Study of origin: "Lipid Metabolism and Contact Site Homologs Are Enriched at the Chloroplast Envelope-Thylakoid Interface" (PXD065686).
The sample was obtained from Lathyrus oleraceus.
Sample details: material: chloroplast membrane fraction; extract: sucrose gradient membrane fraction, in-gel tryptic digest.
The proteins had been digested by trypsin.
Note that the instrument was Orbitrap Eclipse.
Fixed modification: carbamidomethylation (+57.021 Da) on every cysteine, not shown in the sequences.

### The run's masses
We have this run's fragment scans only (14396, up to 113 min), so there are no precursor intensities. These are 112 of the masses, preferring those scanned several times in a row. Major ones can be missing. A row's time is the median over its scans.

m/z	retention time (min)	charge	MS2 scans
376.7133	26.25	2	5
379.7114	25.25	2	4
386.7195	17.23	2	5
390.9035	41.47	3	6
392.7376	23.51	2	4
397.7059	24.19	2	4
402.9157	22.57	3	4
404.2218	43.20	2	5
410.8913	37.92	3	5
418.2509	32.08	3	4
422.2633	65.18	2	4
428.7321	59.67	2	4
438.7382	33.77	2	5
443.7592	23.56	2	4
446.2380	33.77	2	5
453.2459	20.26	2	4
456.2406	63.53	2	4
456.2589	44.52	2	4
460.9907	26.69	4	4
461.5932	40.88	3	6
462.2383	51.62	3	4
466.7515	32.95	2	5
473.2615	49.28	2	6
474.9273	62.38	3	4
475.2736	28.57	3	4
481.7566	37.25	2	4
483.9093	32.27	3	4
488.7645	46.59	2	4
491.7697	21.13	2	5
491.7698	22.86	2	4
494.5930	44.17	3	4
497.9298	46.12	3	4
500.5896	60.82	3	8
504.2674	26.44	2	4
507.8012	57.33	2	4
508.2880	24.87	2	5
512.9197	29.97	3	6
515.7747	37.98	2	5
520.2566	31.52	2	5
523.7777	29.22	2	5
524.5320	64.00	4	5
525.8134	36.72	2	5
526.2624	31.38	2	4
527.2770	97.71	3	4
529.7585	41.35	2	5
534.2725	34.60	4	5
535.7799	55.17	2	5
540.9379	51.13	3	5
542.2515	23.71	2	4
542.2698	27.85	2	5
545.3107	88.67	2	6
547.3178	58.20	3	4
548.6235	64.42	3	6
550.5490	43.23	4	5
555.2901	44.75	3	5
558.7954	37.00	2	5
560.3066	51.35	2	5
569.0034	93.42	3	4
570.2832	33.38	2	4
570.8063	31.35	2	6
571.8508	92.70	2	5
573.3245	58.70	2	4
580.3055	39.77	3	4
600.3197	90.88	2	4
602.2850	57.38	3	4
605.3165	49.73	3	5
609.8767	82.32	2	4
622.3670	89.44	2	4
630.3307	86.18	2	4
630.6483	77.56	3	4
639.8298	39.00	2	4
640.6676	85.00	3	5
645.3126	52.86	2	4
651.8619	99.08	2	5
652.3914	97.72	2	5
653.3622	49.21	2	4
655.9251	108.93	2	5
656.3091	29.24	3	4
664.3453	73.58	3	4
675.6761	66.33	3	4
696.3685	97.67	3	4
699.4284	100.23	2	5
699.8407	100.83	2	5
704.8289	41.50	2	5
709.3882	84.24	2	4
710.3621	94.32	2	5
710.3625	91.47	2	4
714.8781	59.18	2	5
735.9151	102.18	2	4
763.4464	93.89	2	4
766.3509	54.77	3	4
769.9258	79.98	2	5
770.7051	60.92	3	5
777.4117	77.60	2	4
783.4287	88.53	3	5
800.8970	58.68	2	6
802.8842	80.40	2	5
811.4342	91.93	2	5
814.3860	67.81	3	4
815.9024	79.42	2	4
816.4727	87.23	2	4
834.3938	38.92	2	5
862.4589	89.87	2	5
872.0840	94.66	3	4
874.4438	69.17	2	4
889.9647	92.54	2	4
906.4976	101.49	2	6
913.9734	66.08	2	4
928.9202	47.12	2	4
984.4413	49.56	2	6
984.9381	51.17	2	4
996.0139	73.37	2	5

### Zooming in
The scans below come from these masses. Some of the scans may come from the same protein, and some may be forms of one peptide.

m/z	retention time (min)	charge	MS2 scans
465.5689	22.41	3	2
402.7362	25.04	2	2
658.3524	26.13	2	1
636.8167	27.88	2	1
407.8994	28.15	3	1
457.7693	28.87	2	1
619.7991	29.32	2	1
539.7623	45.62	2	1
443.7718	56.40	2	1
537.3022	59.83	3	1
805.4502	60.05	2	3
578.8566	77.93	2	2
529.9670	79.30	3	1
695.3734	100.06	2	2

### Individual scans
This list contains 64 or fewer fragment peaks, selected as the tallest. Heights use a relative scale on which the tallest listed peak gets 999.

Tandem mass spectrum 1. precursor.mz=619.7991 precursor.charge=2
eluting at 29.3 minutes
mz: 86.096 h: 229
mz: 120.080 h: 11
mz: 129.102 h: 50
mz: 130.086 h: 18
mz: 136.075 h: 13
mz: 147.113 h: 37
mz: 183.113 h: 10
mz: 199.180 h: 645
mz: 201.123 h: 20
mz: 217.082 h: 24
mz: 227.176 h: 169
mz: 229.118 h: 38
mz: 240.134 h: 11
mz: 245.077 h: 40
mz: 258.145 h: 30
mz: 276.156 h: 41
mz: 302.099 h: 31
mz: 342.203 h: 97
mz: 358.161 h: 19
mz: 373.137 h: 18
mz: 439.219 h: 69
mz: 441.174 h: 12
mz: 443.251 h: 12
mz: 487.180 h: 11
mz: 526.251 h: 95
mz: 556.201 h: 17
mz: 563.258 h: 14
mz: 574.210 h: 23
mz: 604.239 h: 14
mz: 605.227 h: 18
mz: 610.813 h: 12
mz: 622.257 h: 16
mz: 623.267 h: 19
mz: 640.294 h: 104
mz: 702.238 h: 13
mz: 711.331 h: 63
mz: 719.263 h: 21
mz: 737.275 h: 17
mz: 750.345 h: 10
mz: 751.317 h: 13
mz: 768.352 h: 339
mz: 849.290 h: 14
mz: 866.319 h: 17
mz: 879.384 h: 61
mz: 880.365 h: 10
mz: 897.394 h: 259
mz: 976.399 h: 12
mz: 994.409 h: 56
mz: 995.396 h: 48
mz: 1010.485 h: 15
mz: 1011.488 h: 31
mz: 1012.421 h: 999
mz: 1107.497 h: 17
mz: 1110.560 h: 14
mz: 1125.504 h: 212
Annotation: y1 +K 147.113, y2 +E 276.156, y3 +Y 439.219, y4 +S 526.251, y5 +N 640.294, y6 +A 711.331, y7 +G 768.352, y8 +E 897.394, y9 +D 1012.421, y10 +L 1125.504, y10²⁺ 563.258, b2 +IL 227.176, b3 +D 342.203, y1-H2O 129.102, y1-NH3 130.086, y2-H2O 258.145, y5-NH3 623.267, y7-H2O 750.345, y8-H2O 879.384, y8-NH3 880.365, y9-H2O 994.409, y9-NH3 995.396, y10-H2O 1107.497, a2 199.180, LD-CO internal 201.123, DE-CO internal 217.082, LD internal 229.118, DE internal 245.077, DEG internal 302.099, LDE internal 358.161, DEGA internal 373.137, immonium L/I 86.096, immonium Y 136.075
Rank 1: ILDEGANSYEK 99%
Source protein: ATP-dependent Clp protease proteolytic subunit (KIW84_065795, A0A9D5AAQ2)

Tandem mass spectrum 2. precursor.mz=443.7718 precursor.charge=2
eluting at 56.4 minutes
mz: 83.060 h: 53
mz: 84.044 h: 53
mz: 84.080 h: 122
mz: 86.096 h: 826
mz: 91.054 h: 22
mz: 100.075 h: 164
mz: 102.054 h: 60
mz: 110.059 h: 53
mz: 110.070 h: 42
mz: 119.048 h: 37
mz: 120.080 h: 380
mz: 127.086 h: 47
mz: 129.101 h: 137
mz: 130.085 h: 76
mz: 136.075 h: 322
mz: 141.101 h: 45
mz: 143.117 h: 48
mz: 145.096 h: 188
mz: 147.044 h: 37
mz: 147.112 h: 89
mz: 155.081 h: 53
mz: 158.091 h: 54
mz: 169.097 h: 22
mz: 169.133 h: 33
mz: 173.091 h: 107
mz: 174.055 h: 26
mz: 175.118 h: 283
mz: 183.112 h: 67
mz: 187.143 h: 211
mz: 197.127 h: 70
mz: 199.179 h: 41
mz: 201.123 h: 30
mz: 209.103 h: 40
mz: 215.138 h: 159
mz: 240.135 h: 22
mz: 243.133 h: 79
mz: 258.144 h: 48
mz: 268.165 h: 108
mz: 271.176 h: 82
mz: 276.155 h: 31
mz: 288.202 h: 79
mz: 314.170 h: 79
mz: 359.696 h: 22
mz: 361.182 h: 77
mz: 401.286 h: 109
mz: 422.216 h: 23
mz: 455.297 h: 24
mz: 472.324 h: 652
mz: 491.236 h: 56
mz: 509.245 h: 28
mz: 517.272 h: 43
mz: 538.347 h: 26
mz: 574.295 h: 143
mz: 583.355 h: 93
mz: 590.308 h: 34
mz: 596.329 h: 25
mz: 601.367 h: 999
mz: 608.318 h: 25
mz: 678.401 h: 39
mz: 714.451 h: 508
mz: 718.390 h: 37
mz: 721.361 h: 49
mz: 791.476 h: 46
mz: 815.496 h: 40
Annotation: y1 +R 175.118, y2 +L 288.202, y3 +I 401.286, y4 +A 472.324, y5 +E 601.367, y6 +I 714.451, y7 +T 815.496, b2 +AT 173.091, y1-NH3 158.091, y2-NH3 271.176, y4-NH3 455.297, y5-H2O 583.355, b2-H2O 155.081, b3-H2O 268.165, a2 145.096, TI-CO internal 187.143, TI-H2O internal 197.127, TI internal 215.138, IE internal 243.133, IEA internal 314.170, immonium E-H2O 84.044, immonium L/I 86.096, immonium E 102.054
Rank 1: ATIEAILR 99%
Source protein: peptidylprolyl isomerase (KIW84_020261, A0A9D5B8B1)

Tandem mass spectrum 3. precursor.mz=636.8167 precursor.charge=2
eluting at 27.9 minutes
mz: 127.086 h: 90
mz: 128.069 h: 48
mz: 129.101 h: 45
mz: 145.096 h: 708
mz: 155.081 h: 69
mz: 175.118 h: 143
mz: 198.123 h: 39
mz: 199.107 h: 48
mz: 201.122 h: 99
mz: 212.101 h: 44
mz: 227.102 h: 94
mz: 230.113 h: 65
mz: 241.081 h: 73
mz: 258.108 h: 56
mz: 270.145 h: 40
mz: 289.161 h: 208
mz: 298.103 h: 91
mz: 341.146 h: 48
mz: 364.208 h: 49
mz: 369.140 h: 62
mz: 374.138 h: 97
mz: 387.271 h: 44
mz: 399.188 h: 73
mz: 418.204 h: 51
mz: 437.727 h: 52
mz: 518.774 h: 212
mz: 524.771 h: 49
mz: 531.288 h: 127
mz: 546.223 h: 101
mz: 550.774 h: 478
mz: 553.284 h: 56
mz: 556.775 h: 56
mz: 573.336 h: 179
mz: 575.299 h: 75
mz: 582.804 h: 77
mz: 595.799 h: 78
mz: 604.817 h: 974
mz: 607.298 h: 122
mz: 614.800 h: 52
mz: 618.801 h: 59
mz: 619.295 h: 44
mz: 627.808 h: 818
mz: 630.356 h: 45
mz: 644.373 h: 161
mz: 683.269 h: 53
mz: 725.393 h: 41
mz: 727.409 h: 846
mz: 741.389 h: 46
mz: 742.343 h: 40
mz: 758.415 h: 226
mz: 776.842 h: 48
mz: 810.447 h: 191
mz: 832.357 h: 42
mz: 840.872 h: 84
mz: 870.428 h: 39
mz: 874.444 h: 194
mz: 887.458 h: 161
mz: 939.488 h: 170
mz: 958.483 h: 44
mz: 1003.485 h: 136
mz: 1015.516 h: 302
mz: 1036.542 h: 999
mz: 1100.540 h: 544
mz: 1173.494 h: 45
Annotation: y1 +R 175.118, y3 +VL 387.271, y5 +GE 573.336, y6 +A 644.373, y7 +N 758.415, y8 +E 887.458, y10 +GA 1015.516, b2 +QE 258.108, y7-NH3 741.389, y8-NH3 870.428, b2-NH3 241.081, b3-NH3 298.103, b4-NH3 369.140, b7-NH3 683.269, a2 230.113, prec-H2O²⁺ 627.808
Rank 1: QEGAENAGEVLR 90%
Source protein: Bifunctional aspartokinase/homoserine dehydrogenase 1 (KIW84_071920, A0A9D4ZWH6)

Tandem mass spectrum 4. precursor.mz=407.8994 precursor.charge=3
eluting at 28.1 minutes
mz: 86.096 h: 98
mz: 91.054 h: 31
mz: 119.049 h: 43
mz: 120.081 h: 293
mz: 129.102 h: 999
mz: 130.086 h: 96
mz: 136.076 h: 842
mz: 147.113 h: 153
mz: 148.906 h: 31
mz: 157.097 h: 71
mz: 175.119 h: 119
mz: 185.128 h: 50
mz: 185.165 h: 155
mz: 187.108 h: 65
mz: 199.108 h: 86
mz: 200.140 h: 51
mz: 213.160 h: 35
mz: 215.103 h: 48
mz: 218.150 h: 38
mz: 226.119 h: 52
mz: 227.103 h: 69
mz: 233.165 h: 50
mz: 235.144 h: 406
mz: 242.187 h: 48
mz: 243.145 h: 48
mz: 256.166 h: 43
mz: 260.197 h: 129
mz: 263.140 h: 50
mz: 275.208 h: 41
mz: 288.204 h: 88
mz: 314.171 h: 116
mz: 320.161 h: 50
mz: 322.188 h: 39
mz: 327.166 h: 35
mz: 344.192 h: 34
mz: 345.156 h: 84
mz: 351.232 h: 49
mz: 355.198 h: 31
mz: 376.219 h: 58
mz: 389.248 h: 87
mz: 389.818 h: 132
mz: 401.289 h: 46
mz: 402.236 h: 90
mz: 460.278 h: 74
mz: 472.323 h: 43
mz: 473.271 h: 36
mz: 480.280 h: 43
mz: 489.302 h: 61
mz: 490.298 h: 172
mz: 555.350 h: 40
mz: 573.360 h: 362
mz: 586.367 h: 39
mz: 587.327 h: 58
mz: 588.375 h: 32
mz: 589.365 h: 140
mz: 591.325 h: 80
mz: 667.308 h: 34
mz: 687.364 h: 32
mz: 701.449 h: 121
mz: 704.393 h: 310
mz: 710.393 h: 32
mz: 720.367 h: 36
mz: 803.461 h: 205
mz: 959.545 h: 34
Annotation: y1 +K 147.113, y2 +K 275.208, y3 +N 389.248, y4 +T 490.298, y5 +V 589.365, y6 +D 704.393, y7 +V 803.461, y7²⁺ 402.236, y9 +GV 959.545, y9²⁺ 480.280, b2 +YV 263.140, b3 +G 320.161, y1-H2O 129.102, y1-NH3 130.086, y4-NH3 473.271, y6-NH3 687.364, a2 235.144, VGV internal 256.166, VVD internal 314.171, TNK internal 344.192, immonium Y 136.076
Rank 1: YVGVVDVTNKK 99%
Source protein: Bifunctional aspartokinase/homoserine dehydrogenase 1 (KIW84_071920, A0A9D4ZWH6)

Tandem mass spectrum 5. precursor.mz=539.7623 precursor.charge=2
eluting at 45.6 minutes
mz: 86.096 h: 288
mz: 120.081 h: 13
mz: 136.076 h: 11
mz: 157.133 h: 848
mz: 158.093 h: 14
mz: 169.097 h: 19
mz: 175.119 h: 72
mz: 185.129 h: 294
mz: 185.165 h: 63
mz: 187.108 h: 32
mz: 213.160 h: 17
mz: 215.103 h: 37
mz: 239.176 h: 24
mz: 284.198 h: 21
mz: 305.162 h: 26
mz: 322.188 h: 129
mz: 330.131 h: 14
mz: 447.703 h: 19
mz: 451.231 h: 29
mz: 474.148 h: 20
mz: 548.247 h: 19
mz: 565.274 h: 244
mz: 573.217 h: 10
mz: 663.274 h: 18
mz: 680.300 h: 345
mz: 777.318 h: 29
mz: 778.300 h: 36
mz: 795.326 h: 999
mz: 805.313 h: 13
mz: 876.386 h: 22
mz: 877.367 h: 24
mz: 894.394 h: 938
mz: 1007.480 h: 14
Annotation: y1 +R 175.119, y2 +F 322.188, y3 +E 451.231, y4 +N 565.274, y5 +D 680.300, y6 +D 795.326, y7 +V 894.394, y7²⁺ 447.703, y8 +L 1007.480, b2 +AL 185.129, b3 +V 284.198, y1-NH3 158.093, y2-NH3 305.162, y4-NH3 548.247, y5-NH3 663.274, y6-H2O 777.318, y6-NH3 778.300, y7-H2O 876.386, y7-NH3 877.367, a2 157.133, LV-CO internal 185.165, VD-CO internal 187.108, LV internal 213.160, VD internal 215.103, VDD internal 330.131, DDNE internal 474.148, immonium L/I 86.096, immonium F 120.081
Rank 1: ALVDDNEFR 99%
Source protein: L-ascorbate peroxidase (KIW84_073920, A0A9D4ZZP7)

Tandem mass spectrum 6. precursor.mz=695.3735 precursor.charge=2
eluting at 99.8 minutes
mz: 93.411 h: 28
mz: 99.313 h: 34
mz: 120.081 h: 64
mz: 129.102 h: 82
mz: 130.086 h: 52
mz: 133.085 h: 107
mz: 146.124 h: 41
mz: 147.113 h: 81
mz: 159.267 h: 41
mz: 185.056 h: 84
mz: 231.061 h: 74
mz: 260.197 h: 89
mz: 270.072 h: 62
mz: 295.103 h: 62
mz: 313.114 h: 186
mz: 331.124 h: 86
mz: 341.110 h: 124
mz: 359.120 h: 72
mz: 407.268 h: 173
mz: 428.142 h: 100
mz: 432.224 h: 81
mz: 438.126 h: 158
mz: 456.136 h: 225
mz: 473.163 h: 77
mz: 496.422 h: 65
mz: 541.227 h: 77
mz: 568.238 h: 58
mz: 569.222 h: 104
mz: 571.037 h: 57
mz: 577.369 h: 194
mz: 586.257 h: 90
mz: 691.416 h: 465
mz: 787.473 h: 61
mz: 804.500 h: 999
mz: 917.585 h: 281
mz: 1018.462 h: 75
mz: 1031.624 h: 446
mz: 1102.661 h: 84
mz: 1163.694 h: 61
Annotation: y1 +K 147.113, y2 +L 260.197, y3 +F 407.268, y5 +GL 577.369, y6 +N 691.416, y7 +I 804.500, y8 +I 917.585, y9 +N 1031.624, y10 +A 1102.661, b2 +DN[+0.9840] 231.061, b4 +GA 359.120, b5 +N 473.163, y1-H2O 129.102, y1-NH3 130.086, y7-NH3 787.473, b3-H2O 270.072, b4-H2O 341.110, b5-NH3 456.136, b6-H2O 568.238, b6-NH3 569.222, a4 331.124, NGLF internal 432.224, immonium F 120.081
Rank 1: DN[+0.9840]GANIINGLFLK 98%
Source protein: Geranylgeranyl diphosphate reductase, chloroplastic (KIW84_041657, A0A9D4XD85)

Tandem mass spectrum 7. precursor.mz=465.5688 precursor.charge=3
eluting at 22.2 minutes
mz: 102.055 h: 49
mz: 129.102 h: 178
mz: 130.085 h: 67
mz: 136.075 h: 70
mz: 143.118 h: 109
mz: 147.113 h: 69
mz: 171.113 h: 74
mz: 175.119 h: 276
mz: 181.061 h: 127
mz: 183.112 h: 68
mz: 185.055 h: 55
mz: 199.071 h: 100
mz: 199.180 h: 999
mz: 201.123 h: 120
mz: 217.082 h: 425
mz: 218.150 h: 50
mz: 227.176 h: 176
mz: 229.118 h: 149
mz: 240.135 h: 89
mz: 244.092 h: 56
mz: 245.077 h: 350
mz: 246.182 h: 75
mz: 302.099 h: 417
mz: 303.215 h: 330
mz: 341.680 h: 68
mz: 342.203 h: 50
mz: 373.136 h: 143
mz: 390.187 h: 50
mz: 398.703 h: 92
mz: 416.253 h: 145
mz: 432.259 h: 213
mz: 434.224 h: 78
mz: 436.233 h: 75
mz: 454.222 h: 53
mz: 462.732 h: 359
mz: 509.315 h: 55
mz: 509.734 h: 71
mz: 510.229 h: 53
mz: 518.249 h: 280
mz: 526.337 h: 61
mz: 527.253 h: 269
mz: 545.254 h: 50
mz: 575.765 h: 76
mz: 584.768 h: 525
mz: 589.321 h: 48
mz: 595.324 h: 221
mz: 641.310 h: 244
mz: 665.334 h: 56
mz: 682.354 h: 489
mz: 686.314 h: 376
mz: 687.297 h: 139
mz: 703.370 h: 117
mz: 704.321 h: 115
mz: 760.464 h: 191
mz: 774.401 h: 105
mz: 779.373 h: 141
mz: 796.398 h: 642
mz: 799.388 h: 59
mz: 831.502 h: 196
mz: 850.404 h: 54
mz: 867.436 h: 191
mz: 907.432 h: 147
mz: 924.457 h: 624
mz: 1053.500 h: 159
Relative to scan 1, the neutral mass is about 156.10 Da heavier. Recurring here: that scan's b2 and b3. Shifted by that mass: scan 1's y1 to 303.215 (y2 here), y2 to 432.259 (y3 here), y3 to 595.324 (y4 here), y4 to 682.354 (y5 here), y5 to 796.398 (y6 here).
Annotation: y1 +R 175.119, y2 +K 303.215, y3 +E 432.259, y4 +Y 595.324, y5 +S 682.354, y5²⁺ 341.680, y6 +N 796.398, y6²⁺ 398.703, y7 +A 867.436, y7²⁺ 434.224, y8 +G 924.457, y8²⁺ 462.732, y9 +E 1053.500, y9²⁺ 527.253, y10²⁺ +D 584.768, y11²⁺ +L 641.310, b2 +IL 227.176, b3 +D 342.203, y5-NH3 665.334, y6-NH3 779.373, y6-NH3²⁺ 390.187, y7-NH3 850.404, y8-NH3 907.432, y8-NH3²⁺ 454.222, y9-H2O²⁺ 518.249, y10-H2O²⁺ 575.765, a2 199.180, LD-CO internal 201.123, DE-CO internal 217.082, LD internal 229.118, DE internal 245.077, DEG internal 302.099, DEGA internal 373.136, immonium E 102.055, immonium Y 136.075
Rank 1: ILDEGANSYEKR 99%
Source protein: ATP-dependent Clp protease proteolytic subunit (KIW84_065795, A0A9D5AAQ2)
Probable co-eluting peptide: QKVVAPANEELAK, charge 3, m/z 466.27; its peaks: y1 147.113, y2 218.150, b5 526.337, y5 589.321, y6 703.370, y7 774.401

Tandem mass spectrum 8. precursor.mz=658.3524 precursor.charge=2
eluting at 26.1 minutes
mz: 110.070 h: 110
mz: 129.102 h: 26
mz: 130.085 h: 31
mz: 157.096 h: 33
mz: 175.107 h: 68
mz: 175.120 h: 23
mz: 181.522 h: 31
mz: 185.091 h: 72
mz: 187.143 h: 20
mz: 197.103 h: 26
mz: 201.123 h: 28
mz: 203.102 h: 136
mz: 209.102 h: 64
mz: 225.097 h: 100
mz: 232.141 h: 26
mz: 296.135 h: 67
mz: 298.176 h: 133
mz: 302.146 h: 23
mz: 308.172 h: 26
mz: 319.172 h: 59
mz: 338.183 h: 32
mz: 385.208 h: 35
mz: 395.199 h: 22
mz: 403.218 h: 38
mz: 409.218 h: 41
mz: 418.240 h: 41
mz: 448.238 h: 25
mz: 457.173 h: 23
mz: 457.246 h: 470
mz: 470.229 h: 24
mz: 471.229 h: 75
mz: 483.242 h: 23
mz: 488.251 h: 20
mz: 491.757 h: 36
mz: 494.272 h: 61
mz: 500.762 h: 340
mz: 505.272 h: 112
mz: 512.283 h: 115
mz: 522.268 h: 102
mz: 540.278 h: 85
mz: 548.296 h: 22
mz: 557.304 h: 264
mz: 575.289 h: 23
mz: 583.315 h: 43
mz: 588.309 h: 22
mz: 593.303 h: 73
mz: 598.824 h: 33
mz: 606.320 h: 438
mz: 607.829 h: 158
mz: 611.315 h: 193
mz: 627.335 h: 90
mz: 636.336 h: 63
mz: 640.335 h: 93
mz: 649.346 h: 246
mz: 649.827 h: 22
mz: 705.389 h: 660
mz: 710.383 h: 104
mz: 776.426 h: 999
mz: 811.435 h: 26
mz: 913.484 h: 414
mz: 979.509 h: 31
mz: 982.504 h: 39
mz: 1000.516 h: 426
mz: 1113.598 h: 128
Annotation: y1 +R 175.120, y2 +G 232.141, y3 +S 319.172, y4 +V 418.240, y5 +S 505.272, y6 +T 606.320, y7 +V 705.389, y8 +A 776.426, y9 +H 913.484, y9²⁺ 457.246, y10 +S 1000.516, y10²⁺ 500.762, y11 +L 1113.598, y11²⁺ 557.304, y12²⁺ +T 607.829, b2 +TT 203.102, b4 +LS 403.218, b5 +H 540.278, b6 +A 611.315, b7 +V 710.383, b8 +T 811.435, y3-NH3 302.146, y5-NH3 488.251, y6-H2O 588.309, y9-H2O²⁺ 448.238, y10-H2O 982.504, y10-H2O²⁺ 491.757, y11-H2O²⁺ 548.296, y12-H2O²⁺ 598.824, b2-H2O 185.091, b3-H2O 298.176, b4-H2O 385.208, b5-H2O 522.268, b6-H2O 593.303, a2 175.107, a5 512.283, a6 583.315, prec-H2O²⁺ 649.346, SH-CO internal 197.103, LS internal 201.123, HA internal 209.102, SH internal 225.097, SHA internal 296.135, HAV internal 308.172, LSH internal 338.183, LSHA internal 409.218, immonium H 110.070
Rank 1: TTLSHAVTSVSGR 99%
Source protein: peptidylprolyl isomerase (KIW84_020261, A0A9D5B8B1)

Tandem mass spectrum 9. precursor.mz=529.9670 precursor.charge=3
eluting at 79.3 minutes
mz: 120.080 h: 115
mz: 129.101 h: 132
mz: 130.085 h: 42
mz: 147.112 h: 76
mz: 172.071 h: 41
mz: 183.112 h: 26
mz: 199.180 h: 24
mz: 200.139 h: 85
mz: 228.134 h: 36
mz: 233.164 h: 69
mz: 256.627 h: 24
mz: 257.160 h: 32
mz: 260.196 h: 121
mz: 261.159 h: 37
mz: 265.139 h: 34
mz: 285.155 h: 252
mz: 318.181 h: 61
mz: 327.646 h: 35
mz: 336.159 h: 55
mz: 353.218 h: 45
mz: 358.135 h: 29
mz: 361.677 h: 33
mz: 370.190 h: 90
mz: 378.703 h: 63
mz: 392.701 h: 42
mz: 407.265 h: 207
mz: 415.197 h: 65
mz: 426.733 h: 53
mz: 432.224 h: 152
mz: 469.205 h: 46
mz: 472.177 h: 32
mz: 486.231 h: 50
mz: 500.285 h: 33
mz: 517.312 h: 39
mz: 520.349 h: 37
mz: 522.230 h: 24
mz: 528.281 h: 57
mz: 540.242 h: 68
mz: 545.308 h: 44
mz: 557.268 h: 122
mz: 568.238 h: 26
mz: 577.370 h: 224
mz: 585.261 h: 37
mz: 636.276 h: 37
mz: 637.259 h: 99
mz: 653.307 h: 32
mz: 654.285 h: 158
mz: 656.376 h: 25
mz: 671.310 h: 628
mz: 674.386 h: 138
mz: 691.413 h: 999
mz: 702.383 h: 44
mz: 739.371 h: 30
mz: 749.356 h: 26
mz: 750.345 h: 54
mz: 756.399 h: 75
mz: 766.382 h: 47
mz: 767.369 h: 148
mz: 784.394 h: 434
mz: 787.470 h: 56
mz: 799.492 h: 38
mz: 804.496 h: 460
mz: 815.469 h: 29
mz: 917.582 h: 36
Relative to scan 6, this peptide measures about 198.15 Da heavier. The peaks in common include that scan's y1, y2, y3, y5, y6, y7 and y8. Shifted by that mass: scan 6's b4 to 557.268 (b6 here), b5 to 671.310 (b7 here).
Annotation: y1 +K 147.112, y2 +L 260.196, y3 +F 407.265, y4 +L 520.349, y5 +G 577.370, y6 +N 691.413, y7 +I 804.496, y8 +I 917.582, b2 +AK 200.139, b5 +DNG 486.231, b6 +A 557.268, b7 +N 671.310, b7²⁺ 336.159, b8 +I 784.394, b8²⁺ 392.701, y1-H2O 129.101, y1-NH3 130.085, y6-NH3 674.386, y7-NH3 787.470, b2-NH3 183.112, b5-NH3 469.205, b6-NH3 540.242, b7-NH3 654.285, b7-NH3²⁺ 327.646, b8-H2O 766.382, b8-NH3 767.369, a8 756.399, NG internal 172.071, NI internal 228.134, LF-CO internal 233.164, LF internal 261.159, ING internal 285.155, GLF internal 318.181, DNGA internal 358.135, NGLF internal 432.224, immonium F 120.080
Rank 1: AKDNGANIINGLFLK 99%
Source protein: Geranylgeranyl diphosphate reductase, chloroplastic (KIW84_041657, A0A9D4XD85)

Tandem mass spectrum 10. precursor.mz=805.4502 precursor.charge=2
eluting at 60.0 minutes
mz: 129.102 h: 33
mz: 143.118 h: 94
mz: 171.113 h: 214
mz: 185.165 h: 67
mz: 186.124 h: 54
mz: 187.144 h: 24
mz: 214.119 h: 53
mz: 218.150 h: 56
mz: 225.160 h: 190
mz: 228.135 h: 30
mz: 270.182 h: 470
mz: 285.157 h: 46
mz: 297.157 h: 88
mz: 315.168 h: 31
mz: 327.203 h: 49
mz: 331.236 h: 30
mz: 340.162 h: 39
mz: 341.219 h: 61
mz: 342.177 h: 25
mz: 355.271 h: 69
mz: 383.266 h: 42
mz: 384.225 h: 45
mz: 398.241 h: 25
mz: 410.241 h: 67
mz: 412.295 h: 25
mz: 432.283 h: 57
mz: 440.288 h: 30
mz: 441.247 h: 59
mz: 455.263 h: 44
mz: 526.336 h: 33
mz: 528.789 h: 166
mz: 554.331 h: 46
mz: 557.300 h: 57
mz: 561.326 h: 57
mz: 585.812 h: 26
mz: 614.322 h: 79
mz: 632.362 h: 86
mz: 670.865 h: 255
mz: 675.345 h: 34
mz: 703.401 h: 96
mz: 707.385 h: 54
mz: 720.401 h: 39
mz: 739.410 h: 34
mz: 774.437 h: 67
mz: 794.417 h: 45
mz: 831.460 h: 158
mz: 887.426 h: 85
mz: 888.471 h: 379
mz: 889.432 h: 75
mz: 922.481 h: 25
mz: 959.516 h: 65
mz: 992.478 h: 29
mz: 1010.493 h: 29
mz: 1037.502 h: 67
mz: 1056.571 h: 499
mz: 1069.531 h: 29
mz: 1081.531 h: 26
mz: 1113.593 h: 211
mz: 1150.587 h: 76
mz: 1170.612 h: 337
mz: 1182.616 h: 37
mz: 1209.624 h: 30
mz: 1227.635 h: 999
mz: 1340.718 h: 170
Annotation: y2 +AK 218.150, y3 +L 331.236, y4 +T 432.283, y5 +E 561.326, y6 +A 632.362, y7 +A 703.401, y8 +A 774.437, y9 +G 831.460, y11 +AG 959.516, y12 +P 1056.571, y12²⁺ 528.789, y13 +G 1113.593, y13²⁺ 557.300, y14 +G 1170.612, y14²⁺ 585.812, y15 +G 1227.635, y15²⁺ 614.322, y16 +I 1340.718, y16²⁺ 670.865, y17²⁺ +V 720.401, b2 +VA 171.113, b3 +V 270.182, b4 +I 383.266, b5 +G 440.288, b7 +GG 554.331, y1-H2O 129.102, y15-H2O 1209.624, a2 143.118, a4 355.271, a5 412.295, a7 526.336, AAA internal 214.119, IGG internal 228.135, IGGG internal 285.157, VIGG internal 327.203, AVIG internal 341.219
Rank 1: VAVIGGGPAGGAAAETLAK 99%
Source protein: Geranylgeranyl diphosphate reductase, chloroplastic (KIW84_041657, A0A9D4XD85)

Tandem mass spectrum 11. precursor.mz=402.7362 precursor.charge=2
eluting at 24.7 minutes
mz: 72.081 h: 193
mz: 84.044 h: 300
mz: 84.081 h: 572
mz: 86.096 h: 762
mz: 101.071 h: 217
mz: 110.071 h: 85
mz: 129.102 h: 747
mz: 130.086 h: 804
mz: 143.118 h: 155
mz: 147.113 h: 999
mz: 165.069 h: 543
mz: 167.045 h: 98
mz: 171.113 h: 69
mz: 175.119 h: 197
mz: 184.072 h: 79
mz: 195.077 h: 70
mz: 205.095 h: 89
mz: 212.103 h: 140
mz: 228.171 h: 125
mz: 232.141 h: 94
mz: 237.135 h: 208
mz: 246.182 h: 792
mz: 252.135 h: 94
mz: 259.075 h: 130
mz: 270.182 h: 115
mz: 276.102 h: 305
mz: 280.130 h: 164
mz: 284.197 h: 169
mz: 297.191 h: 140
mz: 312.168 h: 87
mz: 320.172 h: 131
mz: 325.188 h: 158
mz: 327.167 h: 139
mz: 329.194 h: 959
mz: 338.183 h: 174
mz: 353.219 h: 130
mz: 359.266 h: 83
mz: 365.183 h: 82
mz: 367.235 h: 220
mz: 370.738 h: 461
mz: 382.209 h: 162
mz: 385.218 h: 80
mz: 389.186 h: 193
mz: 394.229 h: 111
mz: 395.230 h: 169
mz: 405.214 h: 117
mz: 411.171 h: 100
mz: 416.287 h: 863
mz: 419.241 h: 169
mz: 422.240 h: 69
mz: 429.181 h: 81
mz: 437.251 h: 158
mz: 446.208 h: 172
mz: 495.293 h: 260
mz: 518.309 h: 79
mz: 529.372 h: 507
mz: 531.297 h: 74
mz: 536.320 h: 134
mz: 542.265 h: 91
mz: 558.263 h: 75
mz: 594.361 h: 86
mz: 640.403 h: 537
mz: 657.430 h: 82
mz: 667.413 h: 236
Annotation: y1 +K 147.113, y2 +V 246.182, y3 +I 359.266, y4 +G 416.287, y5 +I 529.372, y6 +Q 657.430, b2 +M[+15.9949]Q 276.102, b3 +I 389.186, b4 +G 446.208, y1-H2O 129.102, y1-NH3 130.086, y2-H2O 228.171, y6-NH3 640.403, b2-CH4SO 212.103, b2-NH3 259.075, b3-CH4SO 325.188, b4-CH4SO 382.209, b4-NH3 429.181, b5-CH4SO 495.293, b5-NH3 542.265, b6-CH4SO 594.361, prec-CH4SO²⁺ 370.738, IG-CO internal 143.118, IG internal 171.113, GIV internal 270.182, IGI internal 284.197, immonium V 72.081, immonium Q-NH3 84.044, immonium K-NH3 84.081, immonium L/I 86.096, immonium Q 101.071
Rank 1: M[+15.9949]QIGIVK 99%
Source protein: Embryo defective 1273 (KIW84_060512, A0A9D5A5A8)

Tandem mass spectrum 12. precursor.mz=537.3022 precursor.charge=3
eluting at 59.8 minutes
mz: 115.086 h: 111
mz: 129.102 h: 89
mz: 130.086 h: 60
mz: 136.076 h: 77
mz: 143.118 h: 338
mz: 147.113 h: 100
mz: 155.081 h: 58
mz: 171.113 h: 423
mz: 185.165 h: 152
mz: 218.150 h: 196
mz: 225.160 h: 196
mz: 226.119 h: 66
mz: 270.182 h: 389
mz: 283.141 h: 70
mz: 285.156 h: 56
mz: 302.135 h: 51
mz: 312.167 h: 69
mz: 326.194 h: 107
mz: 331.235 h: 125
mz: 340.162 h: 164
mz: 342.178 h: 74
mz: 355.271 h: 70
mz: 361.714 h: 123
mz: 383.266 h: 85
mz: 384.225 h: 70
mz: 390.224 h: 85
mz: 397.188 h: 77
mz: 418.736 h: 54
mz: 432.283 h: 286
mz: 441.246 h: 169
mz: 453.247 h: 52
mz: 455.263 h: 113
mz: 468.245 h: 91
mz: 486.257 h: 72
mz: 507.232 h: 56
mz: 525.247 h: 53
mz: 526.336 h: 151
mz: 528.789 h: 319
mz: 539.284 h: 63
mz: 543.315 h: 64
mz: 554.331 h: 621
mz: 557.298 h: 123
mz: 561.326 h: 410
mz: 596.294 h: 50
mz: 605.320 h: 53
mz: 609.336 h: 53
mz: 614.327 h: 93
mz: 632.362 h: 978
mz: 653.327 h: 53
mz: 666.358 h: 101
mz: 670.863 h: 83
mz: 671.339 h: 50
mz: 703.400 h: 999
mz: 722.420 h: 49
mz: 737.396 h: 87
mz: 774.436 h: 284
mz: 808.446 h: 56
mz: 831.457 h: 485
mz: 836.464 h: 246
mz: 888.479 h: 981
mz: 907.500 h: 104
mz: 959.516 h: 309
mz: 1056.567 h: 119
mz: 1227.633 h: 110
The same neutral mass as scan 10, in a different charge state and at about the same time. The peaks in common include that scan's y9, y11, y12, y12²⁺, y13²⁺, y15, y15²⁺ and y16²⁺.
Annotation: y1 +K 147.113, y2 +A 218.150, y3 +L 331.235, y4 +T 432.283, y5 +E 561.326, y6 +A 632.362, y7 +A 703.400, y8 +A 774.436, y9 +G 831.457, y10 +G 888.479, y11 +A 959.516, y12 +P 1056.567, y12²⁺ 528.789, y13²⁺ +G 557.298, y15 +GG 1227.633, y15²⁺ 614.327, y16²⁺ +I 670.863, b2 +VA 171.113, b3 +V 270.182, b4 +I 383.266, b7 +GGG 554.331, b9 +PA 722.420, b11 +GG 836.464, b12 +A 907.500, y1-H2O 129.102, y1-NH3 130.086, y5-H2O 543.315, y15-H2O²⁺ 605.320, a2 143.118, a4 355.271, a7 526.336, GP internal 155.081, GPA internal 226.119, GGPA internal 283.141, IGGG internal 285.156, AET internal 302.135
Rank 1: VAVIGGGPAGGAAAETLAK 99%
Source protein: Geranylgeranyl diphosphate reductase, chloroplastic (KIW84_041657, A0A9D4XD85)

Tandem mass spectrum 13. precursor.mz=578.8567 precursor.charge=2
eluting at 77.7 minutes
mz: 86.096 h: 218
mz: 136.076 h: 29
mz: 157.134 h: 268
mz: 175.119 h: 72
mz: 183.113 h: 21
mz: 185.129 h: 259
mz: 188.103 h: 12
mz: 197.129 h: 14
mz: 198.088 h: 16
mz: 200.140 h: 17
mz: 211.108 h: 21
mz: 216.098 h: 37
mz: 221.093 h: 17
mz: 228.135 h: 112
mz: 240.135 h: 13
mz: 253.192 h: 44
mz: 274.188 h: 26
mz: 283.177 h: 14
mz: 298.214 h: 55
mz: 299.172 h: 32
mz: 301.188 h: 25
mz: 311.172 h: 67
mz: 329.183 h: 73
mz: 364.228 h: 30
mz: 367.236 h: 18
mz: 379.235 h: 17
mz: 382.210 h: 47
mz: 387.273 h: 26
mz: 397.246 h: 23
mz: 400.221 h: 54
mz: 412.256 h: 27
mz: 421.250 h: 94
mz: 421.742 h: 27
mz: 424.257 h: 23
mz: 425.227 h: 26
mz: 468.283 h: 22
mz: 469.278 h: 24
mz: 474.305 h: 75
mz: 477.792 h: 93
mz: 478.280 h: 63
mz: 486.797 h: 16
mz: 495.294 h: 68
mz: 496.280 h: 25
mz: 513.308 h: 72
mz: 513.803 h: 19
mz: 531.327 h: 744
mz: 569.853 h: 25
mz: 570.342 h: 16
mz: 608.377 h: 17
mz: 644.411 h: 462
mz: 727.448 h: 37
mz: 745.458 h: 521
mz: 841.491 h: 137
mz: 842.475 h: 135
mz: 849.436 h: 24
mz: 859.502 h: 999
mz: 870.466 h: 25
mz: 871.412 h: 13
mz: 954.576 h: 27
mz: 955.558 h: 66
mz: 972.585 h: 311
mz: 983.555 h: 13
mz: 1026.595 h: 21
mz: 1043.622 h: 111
Annotation: y1 +R 175.119, y2 +V 274.188, y3 +L 387.273, y4 +S 474.305, y5 +G 531.327, y6 +I 644.411, y7 +T 745.458, y8 +N 859.502, y9 +I 972.585, y9²⁺ 486.797, y10 +A 1043.622, b2 +LA 185.129, b3 +I 298.214, b4 +N 412.256, b5 +T 513.308, y7-H2O 727.448, y7-H2O²⁺ 364.228, y8-H2O 841.491, y8-NH3 842.475, y8-H2O²⁺ 421.250, y8-NH3²⁺ 421.742, y9-H2O 954.576, y9-NH3 955.558, y9-H2O²⁺ 477.792, y9-NH3²⁺ 478.280, y10-NH3 1026.595, y10-NH3²⁺ 513.803, b5-H2O 495.294, b5-NH3 496.280, b6-H2O 608.377, a2 157.134, prec-H2O²⁺ 569.853, prec-NH3²⁺ 570.342, NT-CO internal 188.103, NT-H2O internal 198.088, IN-CO internal 200.140, NT internal 216.098, IN internal 228.135, AIN internal 299.172, INT-H2O internal 311.172, INT internal 329.183, AINT internal 400.221, immonium L/I 86.096
Rank 1: LAINTIGSLVR 99%
Source protein: Geranylgeranyl diphosphate reductase, chloroplastic (KIW84_041657, A0A9D4XD85)

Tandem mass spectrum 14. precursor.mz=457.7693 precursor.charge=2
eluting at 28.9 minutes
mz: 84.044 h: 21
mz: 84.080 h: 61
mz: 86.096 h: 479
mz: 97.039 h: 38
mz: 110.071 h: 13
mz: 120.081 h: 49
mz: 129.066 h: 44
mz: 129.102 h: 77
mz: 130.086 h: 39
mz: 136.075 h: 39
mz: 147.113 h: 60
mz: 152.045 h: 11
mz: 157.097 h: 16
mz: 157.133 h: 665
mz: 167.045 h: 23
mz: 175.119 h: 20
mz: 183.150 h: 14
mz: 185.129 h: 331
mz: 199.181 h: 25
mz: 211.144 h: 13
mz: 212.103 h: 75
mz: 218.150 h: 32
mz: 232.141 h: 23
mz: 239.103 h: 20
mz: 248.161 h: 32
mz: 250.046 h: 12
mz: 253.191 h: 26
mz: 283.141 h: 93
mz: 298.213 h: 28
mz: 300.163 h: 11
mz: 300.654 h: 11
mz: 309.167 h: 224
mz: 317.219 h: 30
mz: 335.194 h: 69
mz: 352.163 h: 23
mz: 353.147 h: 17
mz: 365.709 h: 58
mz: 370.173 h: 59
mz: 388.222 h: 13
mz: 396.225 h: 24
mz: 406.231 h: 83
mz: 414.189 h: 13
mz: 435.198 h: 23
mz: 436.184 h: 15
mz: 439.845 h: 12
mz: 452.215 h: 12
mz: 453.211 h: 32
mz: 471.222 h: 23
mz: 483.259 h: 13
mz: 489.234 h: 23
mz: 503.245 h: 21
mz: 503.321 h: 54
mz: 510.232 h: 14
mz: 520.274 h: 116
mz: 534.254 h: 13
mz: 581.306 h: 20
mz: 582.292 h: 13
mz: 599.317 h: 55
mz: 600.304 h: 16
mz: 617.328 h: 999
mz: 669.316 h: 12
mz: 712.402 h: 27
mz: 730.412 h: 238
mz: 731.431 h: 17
Annotation: y1 +K 147.113, y2 +T 248.161, y3 +S 335.194, y4 +A 406.231, y5 +N 520.274, y6 +P 617.328, y6²⁺ 309.167, y7 +L 730.412, y7²⁺ 365.709, b2 +AL 185.129, b3 +L 298.213, y1-H2O 129.102, y1-NH3 130.086, y4-H2O 388.222, y5-NH3 503.245, y6-H2O 599.317, y6-NH3 600.304, y6-H2O²⁺ 300.163, y6-NH3²⁺ 300.654, y7-H2O 712.402, a2 157.133, LP-CO internal 183.150, LP internal 211.144, PN internal 212.103, PNA internal 283.141, PNAS internal 370.173, LPNA internal 396.225, PNAST internal 471.222, immonium K-NH3 84.080, immonium L/I 86.096
Rank 1: ALLPNASTK 99%
Source protein: ATP-dependent Clp protease proteolytic subunit (KIW84_065795, A0A9D5AAQ2)

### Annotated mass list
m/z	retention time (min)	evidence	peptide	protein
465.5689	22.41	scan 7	ILDEGANSYEKR	ATP-dependent Clp protease proteolytic subunit (A0A9D5AAQ2)
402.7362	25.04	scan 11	M[+15.9949]QIGIVK	Embryo defective 1273 (A0A9D5A5A8)
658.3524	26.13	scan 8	TTLSHAVTSVSGR	peptidylprolyl isomerase (A0A9D5B8B1)
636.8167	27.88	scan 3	QEGAENAGEVLR	Bifunctional aspartokinase/homoserine dehydrogenase 1 (A0A9D4ZWH6)
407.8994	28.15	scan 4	YVGVVDVTNKK	Bifunctional aspartokinase/homoserine dehydrogenase 1 (A0A9D4ZWH6)
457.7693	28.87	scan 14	ALLPNASTK	ATP-dependent Clp protease proteolytic subunit (A0A9D5AAQ2)
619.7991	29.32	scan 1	ILDEGANSYEK	ATP-dependent Clp protease proteolytic subunit (A0A9D5AAQ2)
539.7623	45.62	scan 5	ALVDDNEFR	L-ascorbate peroxidase (A0A9D4ZZP7)
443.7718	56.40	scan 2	ATIEAILR	peptidylprolyl isomerase (A0A9D5B8B1)
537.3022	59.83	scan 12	VAVIGGGPAGGAAAETLAK	Geranylgeranyl diphosphate reductase, chloroplastic (A0A9D4XD85)
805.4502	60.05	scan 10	VAVIGGGPAGGAAAETLAK	Geranylgeranyl diphosphate reductase, chloroplastic (A0A9D4XD85)
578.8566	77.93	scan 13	LAINTIGSLVR	Geranylgeranyl diphosphate reductase, chloroplastic (A0A9D4XD85)
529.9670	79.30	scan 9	AKDNGANIINGLFLK	Geranylgeranyl diphosphate reductase, chloroplastic (A0A9D4XD85)
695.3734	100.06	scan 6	DN[+0.9840]GANIINGLFLK	Geranylgeranyl diphosphate reductase, chloroplastic (A0A9D4XD85)

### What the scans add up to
- Scans 1, 7 and 14: 3 peptides of ATP-dependent Clp protease proteolytic subunit (KIW84_065795, A0A9D5AAQ2). These scans cover residues 254-262 and 331-342 of its 368 residues.
- Scans 2 and 8: 2 peptides of peptidylprolyl isomerase (KIW84_020261, A0A9D5B8B1). These scans cover residues 152-172 of its 537 residues.
- Scans 3 and 4: 2 peptides of Bifunctional aspartokinase/homoserine dehydrogenase 1 (KIW84_071920, A0A9D4ZWH6). These scans cover residues 827-849 of its 916 residues.
- Scans 6, 9, 10, 12 and 13: 4 peptides of Geranylgeranyl diphosphate reductase, chloroplastic (KIW84_041657, A0A9D4XD85). These scans cover residues 53-71, 153-167 and 439-449 of its 462 residues.